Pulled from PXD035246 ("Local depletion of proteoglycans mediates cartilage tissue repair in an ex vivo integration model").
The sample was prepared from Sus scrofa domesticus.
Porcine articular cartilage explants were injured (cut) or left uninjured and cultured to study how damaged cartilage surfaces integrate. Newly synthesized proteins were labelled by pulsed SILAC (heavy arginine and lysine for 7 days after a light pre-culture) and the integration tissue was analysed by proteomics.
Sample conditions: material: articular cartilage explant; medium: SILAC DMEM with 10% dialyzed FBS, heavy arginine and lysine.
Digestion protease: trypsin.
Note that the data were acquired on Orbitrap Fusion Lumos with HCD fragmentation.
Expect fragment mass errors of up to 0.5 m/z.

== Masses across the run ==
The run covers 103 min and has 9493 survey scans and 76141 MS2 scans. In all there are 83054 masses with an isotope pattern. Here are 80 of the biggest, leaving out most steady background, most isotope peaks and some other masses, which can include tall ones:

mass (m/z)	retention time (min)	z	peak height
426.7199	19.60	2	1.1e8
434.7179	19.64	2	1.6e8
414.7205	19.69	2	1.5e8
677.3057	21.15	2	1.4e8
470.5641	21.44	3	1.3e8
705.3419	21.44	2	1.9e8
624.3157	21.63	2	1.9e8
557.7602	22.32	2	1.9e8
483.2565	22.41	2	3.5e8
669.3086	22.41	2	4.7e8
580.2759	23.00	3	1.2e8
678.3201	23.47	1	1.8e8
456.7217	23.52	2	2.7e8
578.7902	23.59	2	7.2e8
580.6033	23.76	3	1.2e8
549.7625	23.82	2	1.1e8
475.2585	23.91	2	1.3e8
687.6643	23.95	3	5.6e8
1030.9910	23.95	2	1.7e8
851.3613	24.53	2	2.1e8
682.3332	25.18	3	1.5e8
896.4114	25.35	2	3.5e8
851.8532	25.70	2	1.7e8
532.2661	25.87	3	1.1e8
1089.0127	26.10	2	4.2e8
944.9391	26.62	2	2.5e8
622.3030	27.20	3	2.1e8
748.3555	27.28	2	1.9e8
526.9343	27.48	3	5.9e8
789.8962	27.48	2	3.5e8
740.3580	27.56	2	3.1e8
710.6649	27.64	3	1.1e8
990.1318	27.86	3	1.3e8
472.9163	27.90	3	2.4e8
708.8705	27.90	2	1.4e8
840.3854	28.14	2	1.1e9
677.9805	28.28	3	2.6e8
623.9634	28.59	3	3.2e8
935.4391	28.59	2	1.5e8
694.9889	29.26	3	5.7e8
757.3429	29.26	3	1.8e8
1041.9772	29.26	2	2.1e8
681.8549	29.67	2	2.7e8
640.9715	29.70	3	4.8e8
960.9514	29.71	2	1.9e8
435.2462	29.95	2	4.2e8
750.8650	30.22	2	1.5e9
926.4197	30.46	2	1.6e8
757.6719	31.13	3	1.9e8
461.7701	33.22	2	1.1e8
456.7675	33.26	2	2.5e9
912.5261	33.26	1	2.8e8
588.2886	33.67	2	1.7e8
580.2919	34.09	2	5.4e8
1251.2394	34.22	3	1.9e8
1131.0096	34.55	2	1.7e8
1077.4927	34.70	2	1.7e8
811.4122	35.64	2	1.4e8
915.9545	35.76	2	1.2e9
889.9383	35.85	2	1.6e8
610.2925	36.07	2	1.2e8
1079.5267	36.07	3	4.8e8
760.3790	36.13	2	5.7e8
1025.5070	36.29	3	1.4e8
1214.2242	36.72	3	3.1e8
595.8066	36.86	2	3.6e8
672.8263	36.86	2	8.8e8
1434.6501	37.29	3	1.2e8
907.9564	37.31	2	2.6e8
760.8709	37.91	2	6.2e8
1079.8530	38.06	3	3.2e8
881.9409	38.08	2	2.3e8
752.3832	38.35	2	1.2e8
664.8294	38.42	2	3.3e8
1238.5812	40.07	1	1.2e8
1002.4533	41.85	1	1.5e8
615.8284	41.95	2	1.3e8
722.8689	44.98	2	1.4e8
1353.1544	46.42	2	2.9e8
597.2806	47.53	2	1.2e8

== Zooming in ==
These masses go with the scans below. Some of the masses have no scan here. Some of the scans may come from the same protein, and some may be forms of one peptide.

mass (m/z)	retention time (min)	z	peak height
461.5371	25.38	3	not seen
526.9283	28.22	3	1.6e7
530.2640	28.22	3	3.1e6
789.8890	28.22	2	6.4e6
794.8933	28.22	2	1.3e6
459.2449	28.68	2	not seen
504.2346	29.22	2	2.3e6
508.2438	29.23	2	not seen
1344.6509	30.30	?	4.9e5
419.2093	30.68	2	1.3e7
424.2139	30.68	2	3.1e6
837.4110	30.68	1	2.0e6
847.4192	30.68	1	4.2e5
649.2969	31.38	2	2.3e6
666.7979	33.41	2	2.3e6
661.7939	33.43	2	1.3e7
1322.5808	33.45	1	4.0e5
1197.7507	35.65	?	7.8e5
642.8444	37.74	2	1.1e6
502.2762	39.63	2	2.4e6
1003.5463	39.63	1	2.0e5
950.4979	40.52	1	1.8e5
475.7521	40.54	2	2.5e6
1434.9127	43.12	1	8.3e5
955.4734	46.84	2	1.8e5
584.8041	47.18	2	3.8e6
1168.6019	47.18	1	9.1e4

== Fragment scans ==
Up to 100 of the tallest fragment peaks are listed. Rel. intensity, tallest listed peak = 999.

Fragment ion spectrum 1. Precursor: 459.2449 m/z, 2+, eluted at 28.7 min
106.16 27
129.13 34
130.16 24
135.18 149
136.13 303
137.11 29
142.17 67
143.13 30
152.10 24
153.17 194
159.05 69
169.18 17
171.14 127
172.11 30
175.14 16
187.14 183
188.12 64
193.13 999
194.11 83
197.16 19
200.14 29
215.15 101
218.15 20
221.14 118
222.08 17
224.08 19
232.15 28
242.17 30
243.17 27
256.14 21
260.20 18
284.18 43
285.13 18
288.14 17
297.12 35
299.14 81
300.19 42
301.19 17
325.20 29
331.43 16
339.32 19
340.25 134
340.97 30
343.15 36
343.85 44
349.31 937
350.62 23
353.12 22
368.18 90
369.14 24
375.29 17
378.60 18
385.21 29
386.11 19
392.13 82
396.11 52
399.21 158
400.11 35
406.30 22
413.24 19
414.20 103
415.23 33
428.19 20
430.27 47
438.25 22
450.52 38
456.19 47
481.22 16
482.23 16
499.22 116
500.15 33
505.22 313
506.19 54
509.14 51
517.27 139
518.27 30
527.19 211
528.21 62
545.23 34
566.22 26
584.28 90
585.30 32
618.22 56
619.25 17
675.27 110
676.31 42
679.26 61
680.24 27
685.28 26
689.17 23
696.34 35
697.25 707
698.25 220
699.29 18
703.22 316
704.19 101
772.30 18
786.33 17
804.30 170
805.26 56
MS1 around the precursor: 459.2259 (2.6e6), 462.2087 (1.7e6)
Assignment: ITWSSTSK(+8.01)
Match confidence: 0.90
Source protein: Aggrecan core protein (ACAN, Q29011)
Marked peaks: 242.17 = y_2; 343.15 = y_3; 430.27 = y_4; 517.27 = y_5; 703.22 = y_6; 804.30 = y_7; 215.15 = b_2; 325.20 = y_3-18; 499.22 = y_5-18; 685.28 = y_6-18; 187.14 = a_2; 159.05 = imm. W; 518.27 = y_5 isotope; 704.19 = y_6 isotope; 805.26 = y_7 isotope

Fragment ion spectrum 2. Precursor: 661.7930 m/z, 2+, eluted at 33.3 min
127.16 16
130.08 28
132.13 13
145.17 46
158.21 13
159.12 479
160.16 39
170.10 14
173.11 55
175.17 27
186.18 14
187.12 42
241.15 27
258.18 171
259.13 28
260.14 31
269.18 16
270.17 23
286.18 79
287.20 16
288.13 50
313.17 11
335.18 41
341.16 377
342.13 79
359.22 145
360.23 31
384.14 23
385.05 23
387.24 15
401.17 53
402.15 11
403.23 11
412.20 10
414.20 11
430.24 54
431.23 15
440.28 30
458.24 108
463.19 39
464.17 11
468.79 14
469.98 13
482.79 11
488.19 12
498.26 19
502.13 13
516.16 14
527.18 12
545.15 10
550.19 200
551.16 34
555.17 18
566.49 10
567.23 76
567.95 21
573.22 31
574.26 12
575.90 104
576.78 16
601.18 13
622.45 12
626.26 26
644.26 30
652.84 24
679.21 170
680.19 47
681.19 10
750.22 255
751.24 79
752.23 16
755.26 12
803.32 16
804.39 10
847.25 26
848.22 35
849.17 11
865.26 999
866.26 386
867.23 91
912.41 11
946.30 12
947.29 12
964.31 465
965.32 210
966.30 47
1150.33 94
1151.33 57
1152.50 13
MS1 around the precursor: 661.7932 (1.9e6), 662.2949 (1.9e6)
Assignment: ATWVDAESQC(+57.02)R
Match confidence: 0.99
Source protein: Aggrecan core protein (ACAN, Q29011)
Marked peaks: 175.17 = y_1; 335.18 = y_2; 463.19 = y_3; 550.19 = y_4; 679.21 = y_5; 750.22 = y_6; 865.26 = y_7; 964.31 = y_8; 1150.33 = y_9; 575.90 = y_9^2+; 173.11 = b_2; 359.22 = b_3; 458.24 = b_4; 573.22 = b_5; 644.26 = b_6; 847.25 = y_7-18; 848.22 = y_7-17; 341.16 = b_3-18; 440.28 = b_4-18; 145.17 = a_2; 430.24 = a_4; 652.84 = p-18^2+; 159.12 = imm. W; 360.23 = b_3 isotope; 464.17 = y_3 isotope; 551.16 = y_4 isotope; 574.26 = b_5 isotope; 680.19 = y_5 isotope; 751.24 = y_6 isotope; 849.17 = y_7-17 isotope; 866.26 = y_7 isotope; 965.32 = y_8 isotope; 1151.33 = y_9 isotope

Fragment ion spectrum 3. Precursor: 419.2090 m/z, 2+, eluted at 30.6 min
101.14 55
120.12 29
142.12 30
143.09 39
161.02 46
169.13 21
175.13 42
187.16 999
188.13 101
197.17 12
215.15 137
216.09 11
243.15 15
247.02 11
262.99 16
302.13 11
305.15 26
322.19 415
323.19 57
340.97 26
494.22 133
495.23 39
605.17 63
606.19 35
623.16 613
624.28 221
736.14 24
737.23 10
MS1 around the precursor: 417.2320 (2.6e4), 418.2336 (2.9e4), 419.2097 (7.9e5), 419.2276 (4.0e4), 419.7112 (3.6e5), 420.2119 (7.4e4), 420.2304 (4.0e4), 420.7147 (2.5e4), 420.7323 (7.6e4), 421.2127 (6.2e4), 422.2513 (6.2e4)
Assignment: TIEGDFR
Match confidence: 0.99
Source protein: Aggrecan core protein (ACAN, Q29011)
Marked peaks: 175.13 = y_1; 322.19 = y_2; 494.22 = y_4; 623.16 = y_5; 215.15 = b_2; 305.15 = y_2-17; 605.17 = y_5-18; 197.17 = b_2-18; 187.16 = a_2; 120.12 = imm. F; 495.23 = y_4 isotope; 624.28 = y_5 isotope

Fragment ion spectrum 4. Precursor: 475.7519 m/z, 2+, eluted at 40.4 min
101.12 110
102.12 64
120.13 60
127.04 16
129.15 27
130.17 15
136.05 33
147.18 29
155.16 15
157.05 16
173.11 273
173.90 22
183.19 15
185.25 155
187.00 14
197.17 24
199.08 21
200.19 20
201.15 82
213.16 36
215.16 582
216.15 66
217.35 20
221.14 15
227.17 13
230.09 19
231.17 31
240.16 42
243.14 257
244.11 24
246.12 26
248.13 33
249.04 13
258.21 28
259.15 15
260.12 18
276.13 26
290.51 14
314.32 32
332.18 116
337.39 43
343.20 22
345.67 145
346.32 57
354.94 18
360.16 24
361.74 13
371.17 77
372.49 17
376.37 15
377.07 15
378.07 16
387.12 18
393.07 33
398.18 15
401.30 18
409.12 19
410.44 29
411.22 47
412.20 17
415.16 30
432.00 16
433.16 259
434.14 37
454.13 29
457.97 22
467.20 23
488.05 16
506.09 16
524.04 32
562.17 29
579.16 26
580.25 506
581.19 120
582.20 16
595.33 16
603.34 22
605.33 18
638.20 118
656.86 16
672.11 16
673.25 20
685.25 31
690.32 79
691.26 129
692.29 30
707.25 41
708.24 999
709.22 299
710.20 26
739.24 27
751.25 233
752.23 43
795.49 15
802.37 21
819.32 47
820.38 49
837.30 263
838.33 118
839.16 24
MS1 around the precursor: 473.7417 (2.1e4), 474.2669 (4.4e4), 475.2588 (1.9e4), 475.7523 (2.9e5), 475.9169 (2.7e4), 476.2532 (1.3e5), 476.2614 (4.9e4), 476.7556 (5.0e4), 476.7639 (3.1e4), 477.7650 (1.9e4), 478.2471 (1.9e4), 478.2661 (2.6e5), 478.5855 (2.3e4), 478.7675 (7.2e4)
Assignment: LEQFTFR(+10.01)
Match confidence: 0.99
Source protein: Aggrecan core protein (ACAN, Q29011)
Marked peaks: 185.25 = y_1; 332.18 = y_2; 433.16 = y_3; 580.25 = y_4; 708.24 = y_5; 837.30 = y_6; 243.14 = b_2; 371.17 = b_3; 415.16 = y_3-18; 562.17 = y_4-18; 690.32 = y_5-18; 691.26 = y_5-17; 345.67 = y_5-18^2+; 819.32 = y_6-18; 820.38 = y_6-17; 215.16 = a_2; 343.20 = a_3; 120.13 = imm. F; 434.14 = y_3 isotope; 581.19 = y_4 isotope; 692.29 = y_5-17 isotope; 709.22 = y_5 isotope; 838.33 = y_6 isotope

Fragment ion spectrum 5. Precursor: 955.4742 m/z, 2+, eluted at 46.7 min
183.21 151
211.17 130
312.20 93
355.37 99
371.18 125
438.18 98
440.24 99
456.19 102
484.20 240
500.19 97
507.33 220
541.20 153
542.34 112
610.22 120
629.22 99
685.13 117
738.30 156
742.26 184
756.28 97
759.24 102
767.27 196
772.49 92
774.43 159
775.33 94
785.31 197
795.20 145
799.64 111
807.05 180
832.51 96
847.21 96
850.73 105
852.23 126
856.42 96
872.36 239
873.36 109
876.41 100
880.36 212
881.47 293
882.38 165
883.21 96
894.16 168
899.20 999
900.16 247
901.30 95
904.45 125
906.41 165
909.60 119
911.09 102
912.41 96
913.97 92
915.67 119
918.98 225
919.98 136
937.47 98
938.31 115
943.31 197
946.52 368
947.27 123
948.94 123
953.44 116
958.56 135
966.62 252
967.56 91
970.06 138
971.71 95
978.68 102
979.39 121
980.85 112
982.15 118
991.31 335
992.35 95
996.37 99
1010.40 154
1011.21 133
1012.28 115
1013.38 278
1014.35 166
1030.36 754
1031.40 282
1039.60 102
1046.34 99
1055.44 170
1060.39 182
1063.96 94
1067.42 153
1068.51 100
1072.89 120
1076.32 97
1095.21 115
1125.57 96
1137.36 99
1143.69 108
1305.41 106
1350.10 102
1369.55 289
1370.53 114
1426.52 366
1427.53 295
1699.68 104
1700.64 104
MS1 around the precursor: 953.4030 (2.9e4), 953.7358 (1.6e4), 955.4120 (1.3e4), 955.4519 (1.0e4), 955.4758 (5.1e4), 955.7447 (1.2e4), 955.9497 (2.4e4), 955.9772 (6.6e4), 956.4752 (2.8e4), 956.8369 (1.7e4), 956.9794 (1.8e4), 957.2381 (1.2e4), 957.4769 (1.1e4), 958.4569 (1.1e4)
Assignment: LPSGEGPEISASGVEDLSR(+10.01)
Match confidence: 0.35
Lower-ranked matches: LPSGEGPEISASGVEDISR(+10.01) (prob. 0.30); IPSGEGPELSASGVEDLSR(+10.01) (prob. 0.30)
I/L variants: identical fragment masses.
Source protein: Aggrecan core protein (ACAN, Q29011)
Marked peaks (first sequence): 500.19 = y_4; 629.22 = y_5; 785.31 = y_7; 872.36 = y_8; 943.31 = y_9; 1030.36 = y_10; 1369.55 = y_13; 1426.52 = y_14; 807.05 = y_16^2+; 1699.68 = y_17; 899.20 = y_18^2+; 211.17 = b_2; 484.20 = b_5; 541.20 = b_6; 767.27 = b_8; 880.36 = b_9; 1013.38 = y_10-17; 456.19 = a_5; 610.22 = a_7; 1125.57 = b_12 or y_11-18; 946.52 = p-18^2+; 873.36 = y_8 isotope; 1014.35 = y_10-17 isotope; 1031.40 = y_10 isotope; 1370.53 = y_13 isotope; 1427.53 = y_14 isotope; 1700.64 = y_17 isotope

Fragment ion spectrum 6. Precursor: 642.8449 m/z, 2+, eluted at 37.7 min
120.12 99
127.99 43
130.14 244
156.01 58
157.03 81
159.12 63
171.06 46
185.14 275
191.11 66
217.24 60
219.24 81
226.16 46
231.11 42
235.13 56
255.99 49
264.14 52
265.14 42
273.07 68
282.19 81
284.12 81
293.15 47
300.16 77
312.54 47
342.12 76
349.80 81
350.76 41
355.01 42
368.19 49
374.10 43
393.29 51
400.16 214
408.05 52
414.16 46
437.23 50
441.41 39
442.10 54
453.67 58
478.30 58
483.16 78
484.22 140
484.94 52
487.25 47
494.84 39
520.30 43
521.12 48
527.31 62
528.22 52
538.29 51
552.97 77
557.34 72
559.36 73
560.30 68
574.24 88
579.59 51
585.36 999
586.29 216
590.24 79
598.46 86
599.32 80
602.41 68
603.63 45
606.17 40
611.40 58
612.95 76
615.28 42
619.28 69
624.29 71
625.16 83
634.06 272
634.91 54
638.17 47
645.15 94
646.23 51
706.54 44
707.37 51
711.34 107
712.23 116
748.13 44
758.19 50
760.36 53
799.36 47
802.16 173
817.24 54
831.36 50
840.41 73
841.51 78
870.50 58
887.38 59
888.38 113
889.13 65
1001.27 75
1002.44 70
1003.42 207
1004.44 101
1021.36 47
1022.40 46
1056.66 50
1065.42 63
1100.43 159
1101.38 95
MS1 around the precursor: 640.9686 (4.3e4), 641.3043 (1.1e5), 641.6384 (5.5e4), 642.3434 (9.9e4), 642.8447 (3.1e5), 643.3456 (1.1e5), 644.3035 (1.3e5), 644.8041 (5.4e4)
Assignment: DR(+10.01)YEINSLVR(+10.01)
Match confidence: 0.99
Source protein: Aggrecan core protein (ACAN, Q29011)
Marked peaks: 185.14 = y_1; 284.12 = y_2; 484.22 = y_4; 598.46 = y_5; 711.34 = y_6; 840.41 = y_7; 1003.42 = y_8; 585.36 = y_9^2+; 282.19 = b_2; 574.24 = b_4; 888.38 = b_7; 1100.43 = b_9; 264.14 = b_2-18; 634.06 = p-18^2+; 1004.44 = y_8 isotope; 1101.38 = b_9 isotope

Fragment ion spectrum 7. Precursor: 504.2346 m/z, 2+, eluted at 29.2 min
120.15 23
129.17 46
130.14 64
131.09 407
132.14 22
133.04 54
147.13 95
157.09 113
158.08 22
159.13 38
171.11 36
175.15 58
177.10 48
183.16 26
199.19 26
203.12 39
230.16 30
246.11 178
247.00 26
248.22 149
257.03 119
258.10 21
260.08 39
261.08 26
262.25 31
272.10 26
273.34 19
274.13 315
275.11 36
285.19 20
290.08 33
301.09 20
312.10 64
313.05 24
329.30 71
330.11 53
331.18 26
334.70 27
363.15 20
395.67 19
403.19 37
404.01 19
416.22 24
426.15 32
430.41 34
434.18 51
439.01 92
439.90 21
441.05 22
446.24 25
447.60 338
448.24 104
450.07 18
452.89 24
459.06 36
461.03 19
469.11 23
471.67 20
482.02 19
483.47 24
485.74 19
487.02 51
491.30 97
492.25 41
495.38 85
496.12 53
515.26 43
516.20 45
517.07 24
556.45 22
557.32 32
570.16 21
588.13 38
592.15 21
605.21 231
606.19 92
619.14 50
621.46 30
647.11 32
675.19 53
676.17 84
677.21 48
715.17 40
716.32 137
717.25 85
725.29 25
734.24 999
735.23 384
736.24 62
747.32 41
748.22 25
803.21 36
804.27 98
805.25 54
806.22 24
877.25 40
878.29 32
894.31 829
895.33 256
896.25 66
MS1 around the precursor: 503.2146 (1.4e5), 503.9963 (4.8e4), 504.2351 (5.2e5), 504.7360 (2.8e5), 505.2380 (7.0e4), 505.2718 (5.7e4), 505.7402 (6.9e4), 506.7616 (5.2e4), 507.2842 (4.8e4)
Assignment: LC(+57.02)ENGWTK
Match confidence: 0.99
Source protein: Aggrecan core protein (ACAN, Q29011)
Marked peaks: 147.13 = y_1; 248.22 = y_2; 434.18 = y_3; 491.30 = y_4; 605.21 = y_5; 734.24 = y_6; 894.31 = y_7; 447.60 = y_7^2+; 274.13 = b_2; 403.19 = b_3; 130.14 = y_1-17; 230.16 = y_2-18; 416.22 = y_3-18; 716.32 = y_6-18; 246.11 = a_2; 495.38 = p-18^2+; 159.13 = imm. W; 492.25 = y_4 isotope; 606.19 = y_5 isotope; 735.23 = y_6 isotope; 895.33 = y_7 isotope

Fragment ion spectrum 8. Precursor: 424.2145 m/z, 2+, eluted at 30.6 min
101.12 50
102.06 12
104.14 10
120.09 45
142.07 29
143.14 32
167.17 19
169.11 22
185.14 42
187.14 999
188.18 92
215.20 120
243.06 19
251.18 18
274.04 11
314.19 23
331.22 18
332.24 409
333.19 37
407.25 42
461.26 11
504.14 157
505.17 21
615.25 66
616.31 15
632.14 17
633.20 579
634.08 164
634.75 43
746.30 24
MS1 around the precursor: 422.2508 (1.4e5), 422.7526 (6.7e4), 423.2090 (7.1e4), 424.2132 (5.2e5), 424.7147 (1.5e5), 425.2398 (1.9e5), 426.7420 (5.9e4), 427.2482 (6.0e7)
Compared with scan 3, the neutral mass is about 10.01 Da heavier. Shared peaks include scan 3's b_2. Shifted by that mass: that scan's y_1 to 185.14, y_2 to 332.24, y_4 to 504.14, y_5 to 633.20.
Assignment: TIEGDFR(+10.01)
Match confidence: 0.99
Source protein: Aggrecan core protein (ACAN, Q29011)
Marked peaks: 185.14 = y_1; 332.24 = y_2; 504.14 = y_4; 633.20 = y_5; 746.30 = y_6; 215.20 = b_2; 314.19 = y_2-18; 615.25 = y_5-18; 187.14 = a_2; 120.09 = imm. F; 505.17 = y_4 isotope; 634.08 = y_5 isotope

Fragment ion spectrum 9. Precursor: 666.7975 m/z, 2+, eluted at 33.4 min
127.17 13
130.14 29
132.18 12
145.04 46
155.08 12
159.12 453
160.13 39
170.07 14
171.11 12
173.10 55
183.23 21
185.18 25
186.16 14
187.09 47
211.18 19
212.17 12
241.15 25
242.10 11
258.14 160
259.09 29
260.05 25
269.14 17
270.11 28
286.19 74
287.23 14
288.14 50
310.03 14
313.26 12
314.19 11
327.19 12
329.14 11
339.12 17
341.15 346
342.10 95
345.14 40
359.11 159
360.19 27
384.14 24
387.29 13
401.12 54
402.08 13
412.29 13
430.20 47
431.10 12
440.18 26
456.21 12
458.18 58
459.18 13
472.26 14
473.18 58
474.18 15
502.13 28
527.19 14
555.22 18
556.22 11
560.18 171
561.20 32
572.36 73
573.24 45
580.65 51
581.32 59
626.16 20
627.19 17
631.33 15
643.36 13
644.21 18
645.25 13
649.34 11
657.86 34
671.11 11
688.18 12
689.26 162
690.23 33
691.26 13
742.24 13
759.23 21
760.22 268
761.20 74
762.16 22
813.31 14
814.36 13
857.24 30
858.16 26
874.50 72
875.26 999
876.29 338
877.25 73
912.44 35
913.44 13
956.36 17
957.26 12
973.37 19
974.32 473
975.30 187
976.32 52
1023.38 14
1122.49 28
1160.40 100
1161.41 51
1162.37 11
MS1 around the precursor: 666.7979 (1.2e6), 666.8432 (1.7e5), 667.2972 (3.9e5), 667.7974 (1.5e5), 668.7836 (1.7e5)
Against scan 2, this peptide measures about 10.01 Da heavier. The peaks in common include scan 2's b_2, b_3, b_4 and b_5. Moved by the same mass: scan 2's y_1 to 185.18, y_2 to 345.14, y_3 to 473.18, y_4 to 560.18, y_5 to 689.26.
Assignment: ATWVDAESQC(+57.02)R(+10.01)
Match confidence: 0.99
Source protein: Aggrecan core protein (ACAN, Q29011)
Marked peaks: 185.18 = y_1; 345.14 = y_2; 473.18 = y_3; 560.18 = y_4; 689.26 = y_5; 760.22 = y_6; 875.26 = y_7; 974.32 = y_8; 1160.40 = y_9; 580.65 = y_9^2+; 173.10 = b_2; 359.11 = b_3; 458.18 = b_4; 573.24 = b_5; 857.24 = y_7-18; 341.15 = b_3-18; 440.18 = b_4-18; 145.04 = a_2; 430.20 = a_4; 657.86 = p-18^2+; 159.12 = imm. W; 360.19 = b_3 isotope; 459.18 = b_4 isotope; 474.18 = y_3 isotope; 561.20 = y_4 isotope; 690.23 = y_5 isotope; 761.20 = y_6 isotope; 876.29 = y_7 isotope; 975.30 = y_8 isotope; 1161.41 = y_9 isotope

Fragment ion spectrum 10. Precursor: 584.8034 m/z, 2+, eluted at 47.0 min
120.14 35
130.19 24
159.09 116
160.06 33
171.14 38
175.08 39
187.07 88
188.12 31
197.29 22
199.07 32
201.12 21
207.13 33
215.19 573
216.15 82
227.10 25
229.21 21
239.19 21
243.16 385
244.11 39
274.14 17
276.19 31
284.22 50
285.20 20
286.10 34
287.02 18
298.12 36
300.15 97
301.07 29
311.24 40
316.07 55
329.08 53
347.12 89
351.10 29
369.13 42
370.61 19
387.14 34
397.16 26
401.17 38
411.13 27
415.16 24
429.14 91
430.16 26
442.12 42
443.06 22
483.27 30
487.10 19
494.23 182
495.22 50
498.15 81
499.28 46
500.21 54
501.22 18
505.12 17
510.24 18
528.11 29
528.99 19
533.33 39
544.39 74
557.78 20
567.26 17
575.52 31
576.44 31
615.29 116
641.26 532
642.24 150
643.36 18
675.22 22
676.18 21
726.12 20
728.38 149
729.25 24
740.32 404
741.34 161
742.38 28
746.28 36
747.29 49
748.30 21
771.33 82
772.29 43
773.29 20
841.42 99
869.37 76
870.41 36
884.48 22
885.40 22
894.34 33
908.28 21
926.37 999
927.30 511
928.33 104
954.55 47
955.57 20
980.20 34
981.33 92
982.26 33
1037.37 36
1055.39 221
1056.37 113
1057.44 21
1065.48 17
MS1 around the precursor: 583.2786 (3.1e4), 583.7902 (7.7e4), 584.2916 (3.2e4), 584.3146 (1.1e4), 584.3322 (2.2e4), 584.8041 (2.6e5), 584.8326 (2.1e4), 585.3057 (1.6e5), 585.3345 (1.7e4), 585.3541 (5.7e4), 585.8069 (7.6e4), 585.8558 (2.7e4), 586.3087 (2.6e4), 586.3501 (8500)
Assignment: LEGEVFFATR
Match confidence: 0.99
Source protein: Aggrecan core protein (ACAN, Q29011)
Marked peaks: 175.08 = y_1; 276.19 = y_2; 347.12 = y_3; 494.23 = y_4; 641.26 = y_5; 740.32 = y_6; 869.37 = y_7; 926.37 = y_8; 1055.39 = y_9; 243.16 = b_2; 300.15 = b_3; 429.14 = b_4; 675.22 = b_6; 329.08 = y_3-18; 1037.37 = y_9-18; 411.13 = b_4-18; 215.19 = a_2; 401.17 = a_4; 500.21 = a_5; 120.14 = imm. F; 430.16 = b_4 isotope; 495.22 = y_4 isotope; 642.24 = y_5 isotope; 741.34 = y_6 isotope; 870.41 = y_7 isotope; 927.30 = y_8 isotope; 1056.37 = y_9 isotope

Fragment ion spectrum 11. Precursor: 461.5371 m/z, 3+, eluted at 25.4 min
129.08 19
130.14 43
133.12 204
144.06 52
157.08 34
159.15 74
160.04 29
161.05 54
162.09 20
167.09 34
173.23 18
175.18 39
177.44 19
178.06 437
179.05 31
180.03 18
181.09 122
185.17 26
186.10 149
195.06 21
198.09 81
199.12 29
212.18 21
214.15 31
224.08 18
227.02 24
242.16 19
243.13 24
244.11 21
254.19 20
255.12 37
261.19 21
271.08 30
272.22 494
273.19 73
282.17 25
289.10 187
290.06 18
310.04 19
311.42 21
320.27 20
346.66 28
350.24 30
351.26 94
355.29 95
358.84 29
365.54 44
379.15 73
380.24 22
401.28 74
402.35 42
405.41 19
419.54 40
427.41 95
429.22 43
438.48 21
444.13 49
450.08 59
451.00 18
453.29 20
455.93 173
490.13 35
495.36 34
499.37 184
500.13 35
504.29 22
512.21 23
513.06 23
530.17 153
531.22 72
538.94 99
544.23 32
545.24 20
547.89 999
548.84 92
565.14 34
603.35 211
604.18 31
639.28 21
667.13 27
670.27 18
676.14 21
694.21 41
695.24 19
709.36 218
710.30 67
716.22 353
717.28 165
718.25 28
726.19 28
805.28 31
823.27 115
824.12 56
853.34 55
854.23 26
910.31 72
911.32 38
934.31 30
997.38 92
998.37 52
Assignment: C(+57.02)QPSGHWEEPR
Match confidence: 0.99
Source protein: Aggrecan core protein (ACAN, Q29011)
Marked peaks: 175.18 = y_1; 272.22 = y_2; 401.28 = y_3; 716.22 = y_5; 910.31 = y_7; 997.38 = y_8; 499.37 = y_8^2+; 547.89 = y_9^2+; 289.10 = b_2; 667.13 = b_6; 538.94 = y_9-18^2+; 271.08 = b_2-18; 133.12 = a_1; 427.41 = y_6^2+ or b_7^2+; 530.17 = y_4 or b_5; 159.15 = imm. W; 717.28 = y_5 isotope; 911.32 = y_7 isotope; 998.37 = y_8 isotope

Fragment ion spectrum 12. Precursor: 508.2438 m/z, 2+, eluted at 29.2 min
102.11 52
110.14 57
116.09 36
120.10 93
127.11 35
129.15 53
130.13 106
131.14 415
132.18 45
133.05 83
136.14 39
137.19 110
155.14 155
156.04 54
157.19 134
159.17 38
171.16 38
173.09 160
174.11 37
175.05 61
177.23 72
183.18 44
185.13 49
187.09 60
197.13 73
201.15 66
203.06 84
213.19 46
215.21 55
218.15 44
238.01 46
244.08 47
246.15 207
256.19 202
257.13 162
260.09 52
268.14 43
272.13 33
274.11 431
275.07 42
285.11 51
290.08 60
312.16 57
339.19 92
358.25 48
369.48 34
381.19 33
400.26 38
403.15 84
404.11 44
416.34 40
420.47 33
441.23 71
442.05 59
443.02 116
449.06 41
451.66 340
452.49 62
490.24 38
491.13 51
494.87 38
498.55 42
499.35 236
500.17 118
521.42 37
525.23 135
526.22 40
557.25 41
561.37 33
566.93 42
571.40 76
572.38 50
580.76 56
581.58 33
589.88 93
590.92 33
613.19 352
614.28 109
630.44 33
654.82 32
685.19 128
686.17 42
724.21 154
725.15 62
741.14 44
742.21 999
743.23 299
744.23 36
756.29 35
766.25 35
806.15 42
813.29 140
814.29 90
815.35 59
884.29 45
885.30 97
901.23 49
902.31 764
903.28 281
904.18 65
Compared with scan 7, the neutral mass is about 8.02 Da heavier. Shared peaks include that scan's b_2 and b_3. Moved by the same mass: that scan's y_1 to 155.14, y_2 to 256.19, y_5 to 613.19, y_6 to 742.21, y_7 to 902.31.
Assignment: LC(+57.02)ENGWTK(+8.01)
Match confidence: 0.99
Source protein: Aggrecan core protein (ACAN, Q29011)
Marked peaks: 155.14 = y_1; 256.19 = y_2; 613.19 = y_5; 742.21 = y_6; 902.31 = y_7; 451.66 = y_7^2+; 274.11 = b_2; 403.15 = b_3; 137.19 = y_1-18; 885.30 = y_7-17; 557.25 = b_5-17; 246.15 = a_2; 159.17 = imm. W; 614.28 = y_5 isotope; 903.28 = y_7 isotope

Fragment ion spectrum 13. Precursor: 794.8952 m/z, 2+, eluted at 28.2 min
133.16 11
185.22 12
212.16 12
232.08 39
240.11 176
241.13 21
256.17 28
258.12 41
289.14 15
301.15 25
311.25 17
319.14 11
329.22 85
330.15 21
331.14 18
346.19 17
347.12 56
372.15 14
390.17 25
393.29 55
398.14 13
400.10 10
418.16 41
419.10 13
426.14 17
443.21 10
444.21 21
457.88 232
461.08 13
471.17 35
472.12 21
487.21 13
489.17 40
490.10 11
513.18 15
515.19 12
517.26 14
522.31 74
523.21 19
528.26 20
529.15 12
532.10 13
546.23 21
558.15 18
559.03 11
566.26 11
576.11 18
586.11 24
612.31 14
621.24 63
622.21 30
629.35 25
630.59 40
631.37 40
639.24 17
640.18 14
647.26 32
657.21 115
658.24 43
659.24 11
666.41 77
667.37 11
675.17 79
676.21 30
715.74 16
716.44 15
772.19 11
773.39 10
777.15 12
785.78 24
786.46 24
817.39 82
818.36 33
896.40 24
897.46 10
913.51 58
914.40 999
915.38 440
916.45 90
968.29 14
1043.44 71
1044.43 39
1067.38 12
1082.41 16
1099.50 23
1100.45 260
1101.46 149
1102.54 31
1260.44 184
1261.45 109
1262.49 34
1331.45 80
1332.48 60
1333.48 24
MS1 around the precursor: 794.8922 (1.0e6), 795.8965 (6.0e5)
Assignment: GTVAC(+57.02)GEPPVVEHAR(+10.01)
Match confidence: 0.99
Source protein: Aggrecan core protein (ACAN, Q29011)
Marked peaks: 256.17 = y_2; 621.24 = y_5; 817.39 = y_7; 914.40 = y_8; 457.88 = y_8^2+; 1043.44 = y_9; 1100.45 = y_10; 1260.44 = y_11; 666.41 = y_12^2+; 258.12 = b_3; 329.22 = b_4; 489.17 = b_5; 546.23 = b_6; 675.17 = b_7; 1333.48 = b_13; 896.40 = y_8-18; 240.11 = b_3-18; 471.17 = b_5-18; 528.26 = b_6-18; 657.21 = b_7-18; 301.15 = a_4; 647.26 = a_7; 785.78 = p-18^2+; 490.10 = b_5 isotope; 622.21 = y_5 isotope; 658.24 = b_7-18 isotope; 676.21 = b_7 isotope; 818.36 = y_7 isotope; 915.38 = y_8 isotope; 1044.43 = y_9 isotope; 1101.46 = y_10 isotope; 1261.45 = y_11 isotope

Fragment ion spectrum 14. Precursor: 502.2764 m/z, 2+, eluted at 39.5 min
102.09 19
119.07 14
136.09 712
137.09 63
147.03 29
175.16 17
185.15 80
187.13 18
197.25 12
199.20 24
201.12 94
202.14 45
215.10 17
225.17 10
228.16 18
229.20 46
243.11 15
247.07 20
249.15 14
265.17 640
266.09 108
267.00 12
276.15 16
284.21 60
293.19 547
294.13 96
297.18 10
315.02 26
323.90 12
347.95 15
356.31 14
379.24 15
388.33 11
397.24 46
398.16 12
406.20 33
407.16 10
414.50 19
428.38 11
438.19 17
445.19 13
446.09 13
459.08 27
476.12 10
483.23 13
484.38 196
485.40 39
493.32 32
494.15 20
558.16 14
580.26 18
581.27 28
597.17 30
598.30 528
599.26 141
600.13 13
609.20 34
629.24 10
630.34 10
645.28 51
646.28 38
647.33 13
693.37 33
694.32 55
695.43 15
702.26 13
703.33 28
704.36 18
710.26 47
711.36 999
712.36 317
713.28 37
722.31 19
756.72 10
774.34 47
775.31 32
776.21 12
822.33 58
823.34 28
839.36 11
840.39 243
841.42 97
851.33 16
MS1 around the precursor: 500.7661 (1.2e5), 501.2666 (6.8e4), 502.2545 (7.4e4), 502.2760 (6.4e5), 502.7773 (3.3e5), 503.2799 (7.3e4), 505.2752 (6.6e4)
Compared with scan 6, the neutral mass is about 281.14 Da lighter. Shared peaks include scan 6's y_1, y_2, y_4, y_5, y_6 and y_7. Shifted by that mass: that scan's b_4 to 293.19 (b_2 here).
Assignment: YEINSLVR(+10.01)
Match confidence: 0.99
Source protein: Aggrecan core protein (ACAN, Q29011)
Marked peaks: 185.15 = y_1; 284.21 = y_2; 397.24 = y_3; 484.38 = y_4; 598.30 = y_5; 711.36 = y_6; 840.39 = y_7; 293.19 = b_2; 406.20 = b_3; 581.27 = y_5-17; 693.37 = y_6-18; 694.32 = y_6-17; 822.33 = y_7-18; 703.33 = b_6-17; 265.17 = a_2; 493.32 = p-18^2+; 398.16 = y_3 isotope; 407.16 = b_3 isotope; 485.40 = y_4 isotope; 599.26 = y_5 isotope; 695.43 = y_6-17 isotope; 712.36 = y_6 isotope; 823.34 = y_7-18 isotope; 841.42 = y_7 isotope

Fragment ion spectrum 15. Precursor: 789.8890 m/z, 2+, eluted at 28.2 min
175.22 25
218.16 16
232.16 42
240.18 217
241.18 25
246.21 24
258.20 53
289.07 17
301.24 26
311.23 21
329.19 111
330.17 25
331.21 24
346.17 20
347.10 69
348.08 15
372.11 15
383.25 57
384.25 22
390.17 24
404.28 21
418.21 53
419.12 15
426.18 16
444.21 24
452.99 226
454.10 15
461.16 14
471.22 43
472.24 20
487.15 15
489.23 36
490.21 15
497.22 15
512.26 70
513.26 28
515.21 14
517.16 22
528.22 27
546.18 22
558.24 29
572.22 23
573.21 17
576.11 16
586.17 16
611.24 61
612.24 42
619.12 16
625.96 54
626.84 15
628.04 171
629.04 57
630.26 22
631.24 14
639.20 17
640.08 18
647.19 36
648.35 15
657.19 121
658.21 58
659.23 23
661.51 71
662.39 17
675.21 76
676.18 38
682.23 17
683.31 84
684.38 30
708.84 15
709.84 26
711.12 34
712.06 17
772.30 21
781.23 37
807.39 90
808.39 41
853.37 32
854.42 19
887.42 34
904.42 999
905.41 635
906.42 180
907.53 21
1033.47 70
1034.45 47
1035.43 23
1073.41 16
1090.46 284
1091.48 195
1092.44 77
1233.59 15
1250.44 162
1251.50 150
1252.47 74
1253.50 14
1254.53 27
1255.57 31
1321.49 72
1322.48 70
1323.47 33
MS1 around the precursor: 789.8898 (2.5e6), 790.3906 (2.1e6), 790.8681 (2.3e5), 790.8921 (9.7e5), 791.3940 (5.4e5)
Compared with scan 13, the neutral mass is about 10.01 Da lighter. The peaks in common include that scan's b_3, b_4, b_5, b_6 and b_7. Moved by the same mass, divided by the ion's charge: scan 13's y_2 to 246.21, y_5 to 611.24, y_7 to 807.39, y_8 to 904.42, y_8^2+ to 452.99.
Assignment: GTVAC(+57.02)GEPPVVEHAR
Match confidence: 0.99
Source protein: Aggrecan core protein (ACAN, Q29011)
Marked peaks: 246.21 = y_2; 383.25 = y_3; 512.26 = y_4; 611.24 = y_5; 807.39 = y_7; 404.28 = y_7^2+; 904.42 = y_8; 452.99 = y_8^2+; 1033.47 = y_9; 517.16 = y_9^2+; 1090.46 = y_10; 1250.44 = y_11; 1321.49 = y_12; 258.20 = b_3; 329.19 = b_4; 489.23 = b_5; 546.18 = b_6; 675.21 = b_7; 772.30 = b_8; 887.42 = y_8-17; 240.18 = b_3-18; 311.23 = b_4-18; 471.22 = b_5-18; 528.22 = b_6-18; 657.19 = b_7-18; 647.19 = a_7; 490.21 = b_5 isotope; 513.26 = y_4 isotope; 658.21 = b_7-18 isotope; 676.18 = b_7 isotope; 808.39 = y_7 isotope; 905.41 = y_8 isotope; 1034.45 = y_9 isotope; 1091.48 = y_10 isotope; 1251.50 = y_11 isotope; 1322.48 = y_12 isotope

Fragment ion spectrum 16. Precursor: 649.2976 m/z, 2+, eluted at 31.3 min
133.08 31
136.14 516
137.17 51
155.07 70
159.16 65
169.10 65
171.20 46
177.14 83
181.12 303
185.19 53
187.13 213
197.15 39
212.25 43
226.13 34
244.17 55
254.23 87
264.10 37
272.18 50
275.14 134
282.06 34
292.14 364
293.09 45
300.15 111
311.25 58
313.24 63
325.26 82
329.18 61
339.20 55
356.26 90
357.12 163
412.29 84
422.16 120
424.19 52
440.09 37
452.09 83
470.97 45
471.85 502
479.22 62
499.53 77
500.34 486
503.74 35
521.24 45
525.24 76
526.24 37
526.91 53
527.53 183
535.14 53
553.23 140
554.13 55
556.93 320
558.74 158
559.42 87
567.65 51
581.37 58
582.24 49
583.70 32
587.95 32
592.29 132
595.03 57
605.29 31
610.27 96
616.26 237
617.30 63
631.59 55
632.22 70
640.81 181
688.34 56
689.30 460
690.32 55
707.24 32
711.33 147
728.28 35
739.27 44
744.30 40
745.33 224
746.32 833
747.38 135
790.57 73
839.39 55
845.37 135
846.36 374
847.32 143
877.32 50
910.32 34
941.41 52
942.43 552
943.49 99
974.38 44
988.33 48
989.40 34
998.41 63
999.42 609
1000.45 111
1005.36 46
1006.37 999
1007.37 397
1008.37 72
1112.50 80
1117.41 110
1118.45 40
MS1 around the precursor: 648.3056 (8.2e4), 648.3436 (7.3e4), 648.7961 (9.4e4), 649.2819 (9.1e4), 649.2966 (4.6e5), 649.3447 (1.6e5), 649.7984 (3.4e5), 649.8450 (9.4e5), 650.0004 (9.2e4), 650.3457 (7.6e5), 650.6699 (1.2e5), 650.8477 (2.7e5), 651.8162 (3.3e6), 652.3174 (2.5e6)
Assignment: YQC(+57.02)TEGFVQR(+10.01)
Match confidence: 0.99
Source protein: Aggrecan core protein (ACAN, Q29011)
Marked peaks: 185.19 = y_1; 313.24 = y_2; 412.29 = y_3; 616.26 = y_5; 745.33 = y_6; 846.36 = y_7; 1006.37 = y_8; 292.14 = b_2; 452.09 = b_3; 553.23 = b_4; 739.27 = b_6; 728.28 = y_6-17; 988.33 = y_8-18; 1117.41 = y_9-17; 558.74 = y_9-18^2+; 275.14 = b_2-17; 535.14 = b_4-18; 264.10 = a_2; 525.24 = a_4; 554.13 = b_4 isotope; 617.30 = y_5 isotope; 847.32 = y_7 isotope; 1007.37 = y_8 isotope; 1118.45 = y_9-17 isotope

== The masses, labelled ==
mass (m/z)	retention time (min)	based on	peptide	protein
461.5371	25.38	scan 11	C(+57.02)QPSGHWEEPR	ACAN
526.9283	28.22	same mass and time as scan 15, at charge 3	GTVAC(+57.02)GEPPVVEHAR	ACAN
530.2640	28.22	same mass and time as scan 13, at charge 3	GTVAC(+57.02)GEPPVVEHAR(+10.01)	ACAN
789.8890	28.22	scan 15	GTVAC(+57.02)GEPPVVEHAR	ACAN
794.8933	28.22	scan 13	GTVAC(+57.02)GEPPVVEHAR(+10.01)	ACAN
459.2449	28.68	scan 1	ITWSSTSK(+8.01)	ACAN
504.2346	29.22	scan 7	LC(+57.02)ENGWTK	ACAN
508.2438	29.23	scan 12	LC(+57.02)ENGWTK(+8.01)	ACAN
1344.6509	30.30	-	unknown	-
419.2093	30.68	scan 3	TIEGDFR	ACAN
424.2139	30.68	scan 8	TIEGDFR(+10.01)	ACAN
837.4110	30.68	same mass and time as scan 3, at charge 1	TIEGDFR	ACAN
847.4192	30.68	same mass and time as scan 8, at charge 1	TIEGDFR(+10.01)	ACAN
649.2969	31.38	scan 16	YQC(+57.02)TEGFVQR(+10.01)	ACAN
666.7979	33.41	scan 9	ATWVDAESQC(+57.02)R(+10.01)	ACAN
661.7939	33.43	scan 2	ATWVDAESQC(+57.02)R	ACAN
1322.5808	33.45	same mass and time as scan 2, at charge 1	ATWVDAESQC(+57.02)R	ACAN
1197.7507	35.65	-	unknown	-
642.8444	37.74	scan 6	DR(+10.01)YEINSLVR(+10.01)	ACAN
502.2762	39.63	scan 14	YEINSLVR(+10.01)	ACAN
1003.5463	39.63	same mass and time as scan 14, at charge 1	YEINSLVR(+10.01)	ACAN
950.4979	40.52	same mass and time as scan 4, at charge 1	LEQFTFR(+10.01)	ACAN
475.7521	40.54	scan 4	LEQFTFR(+10.01)	ACAN
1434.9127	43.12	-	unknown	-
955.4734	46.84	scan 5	LPSGEGPEISASGVEDLSR(+10.01) (I or L uncertain)	ACAN
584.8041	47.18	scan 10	LEGEVFFATR	ACAN
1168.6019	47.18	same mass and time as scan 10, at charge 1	LEGEVFFATR	ACAN

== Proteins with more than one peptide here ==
- Scans 1, 2, 3, 4, 5, 6, 7, 8, 9, 10, 11, 12, 13, 14, 15 and 16: 12 peptides of Aggrecan core protein (ACAN, Q29011). These scans cover residues 585-601, 910-917, 941-959, 2223-2230, 2243-2253, 2287-2293, 2347-2361, 2368-2387 and 2394-2404 of its 2434 residues.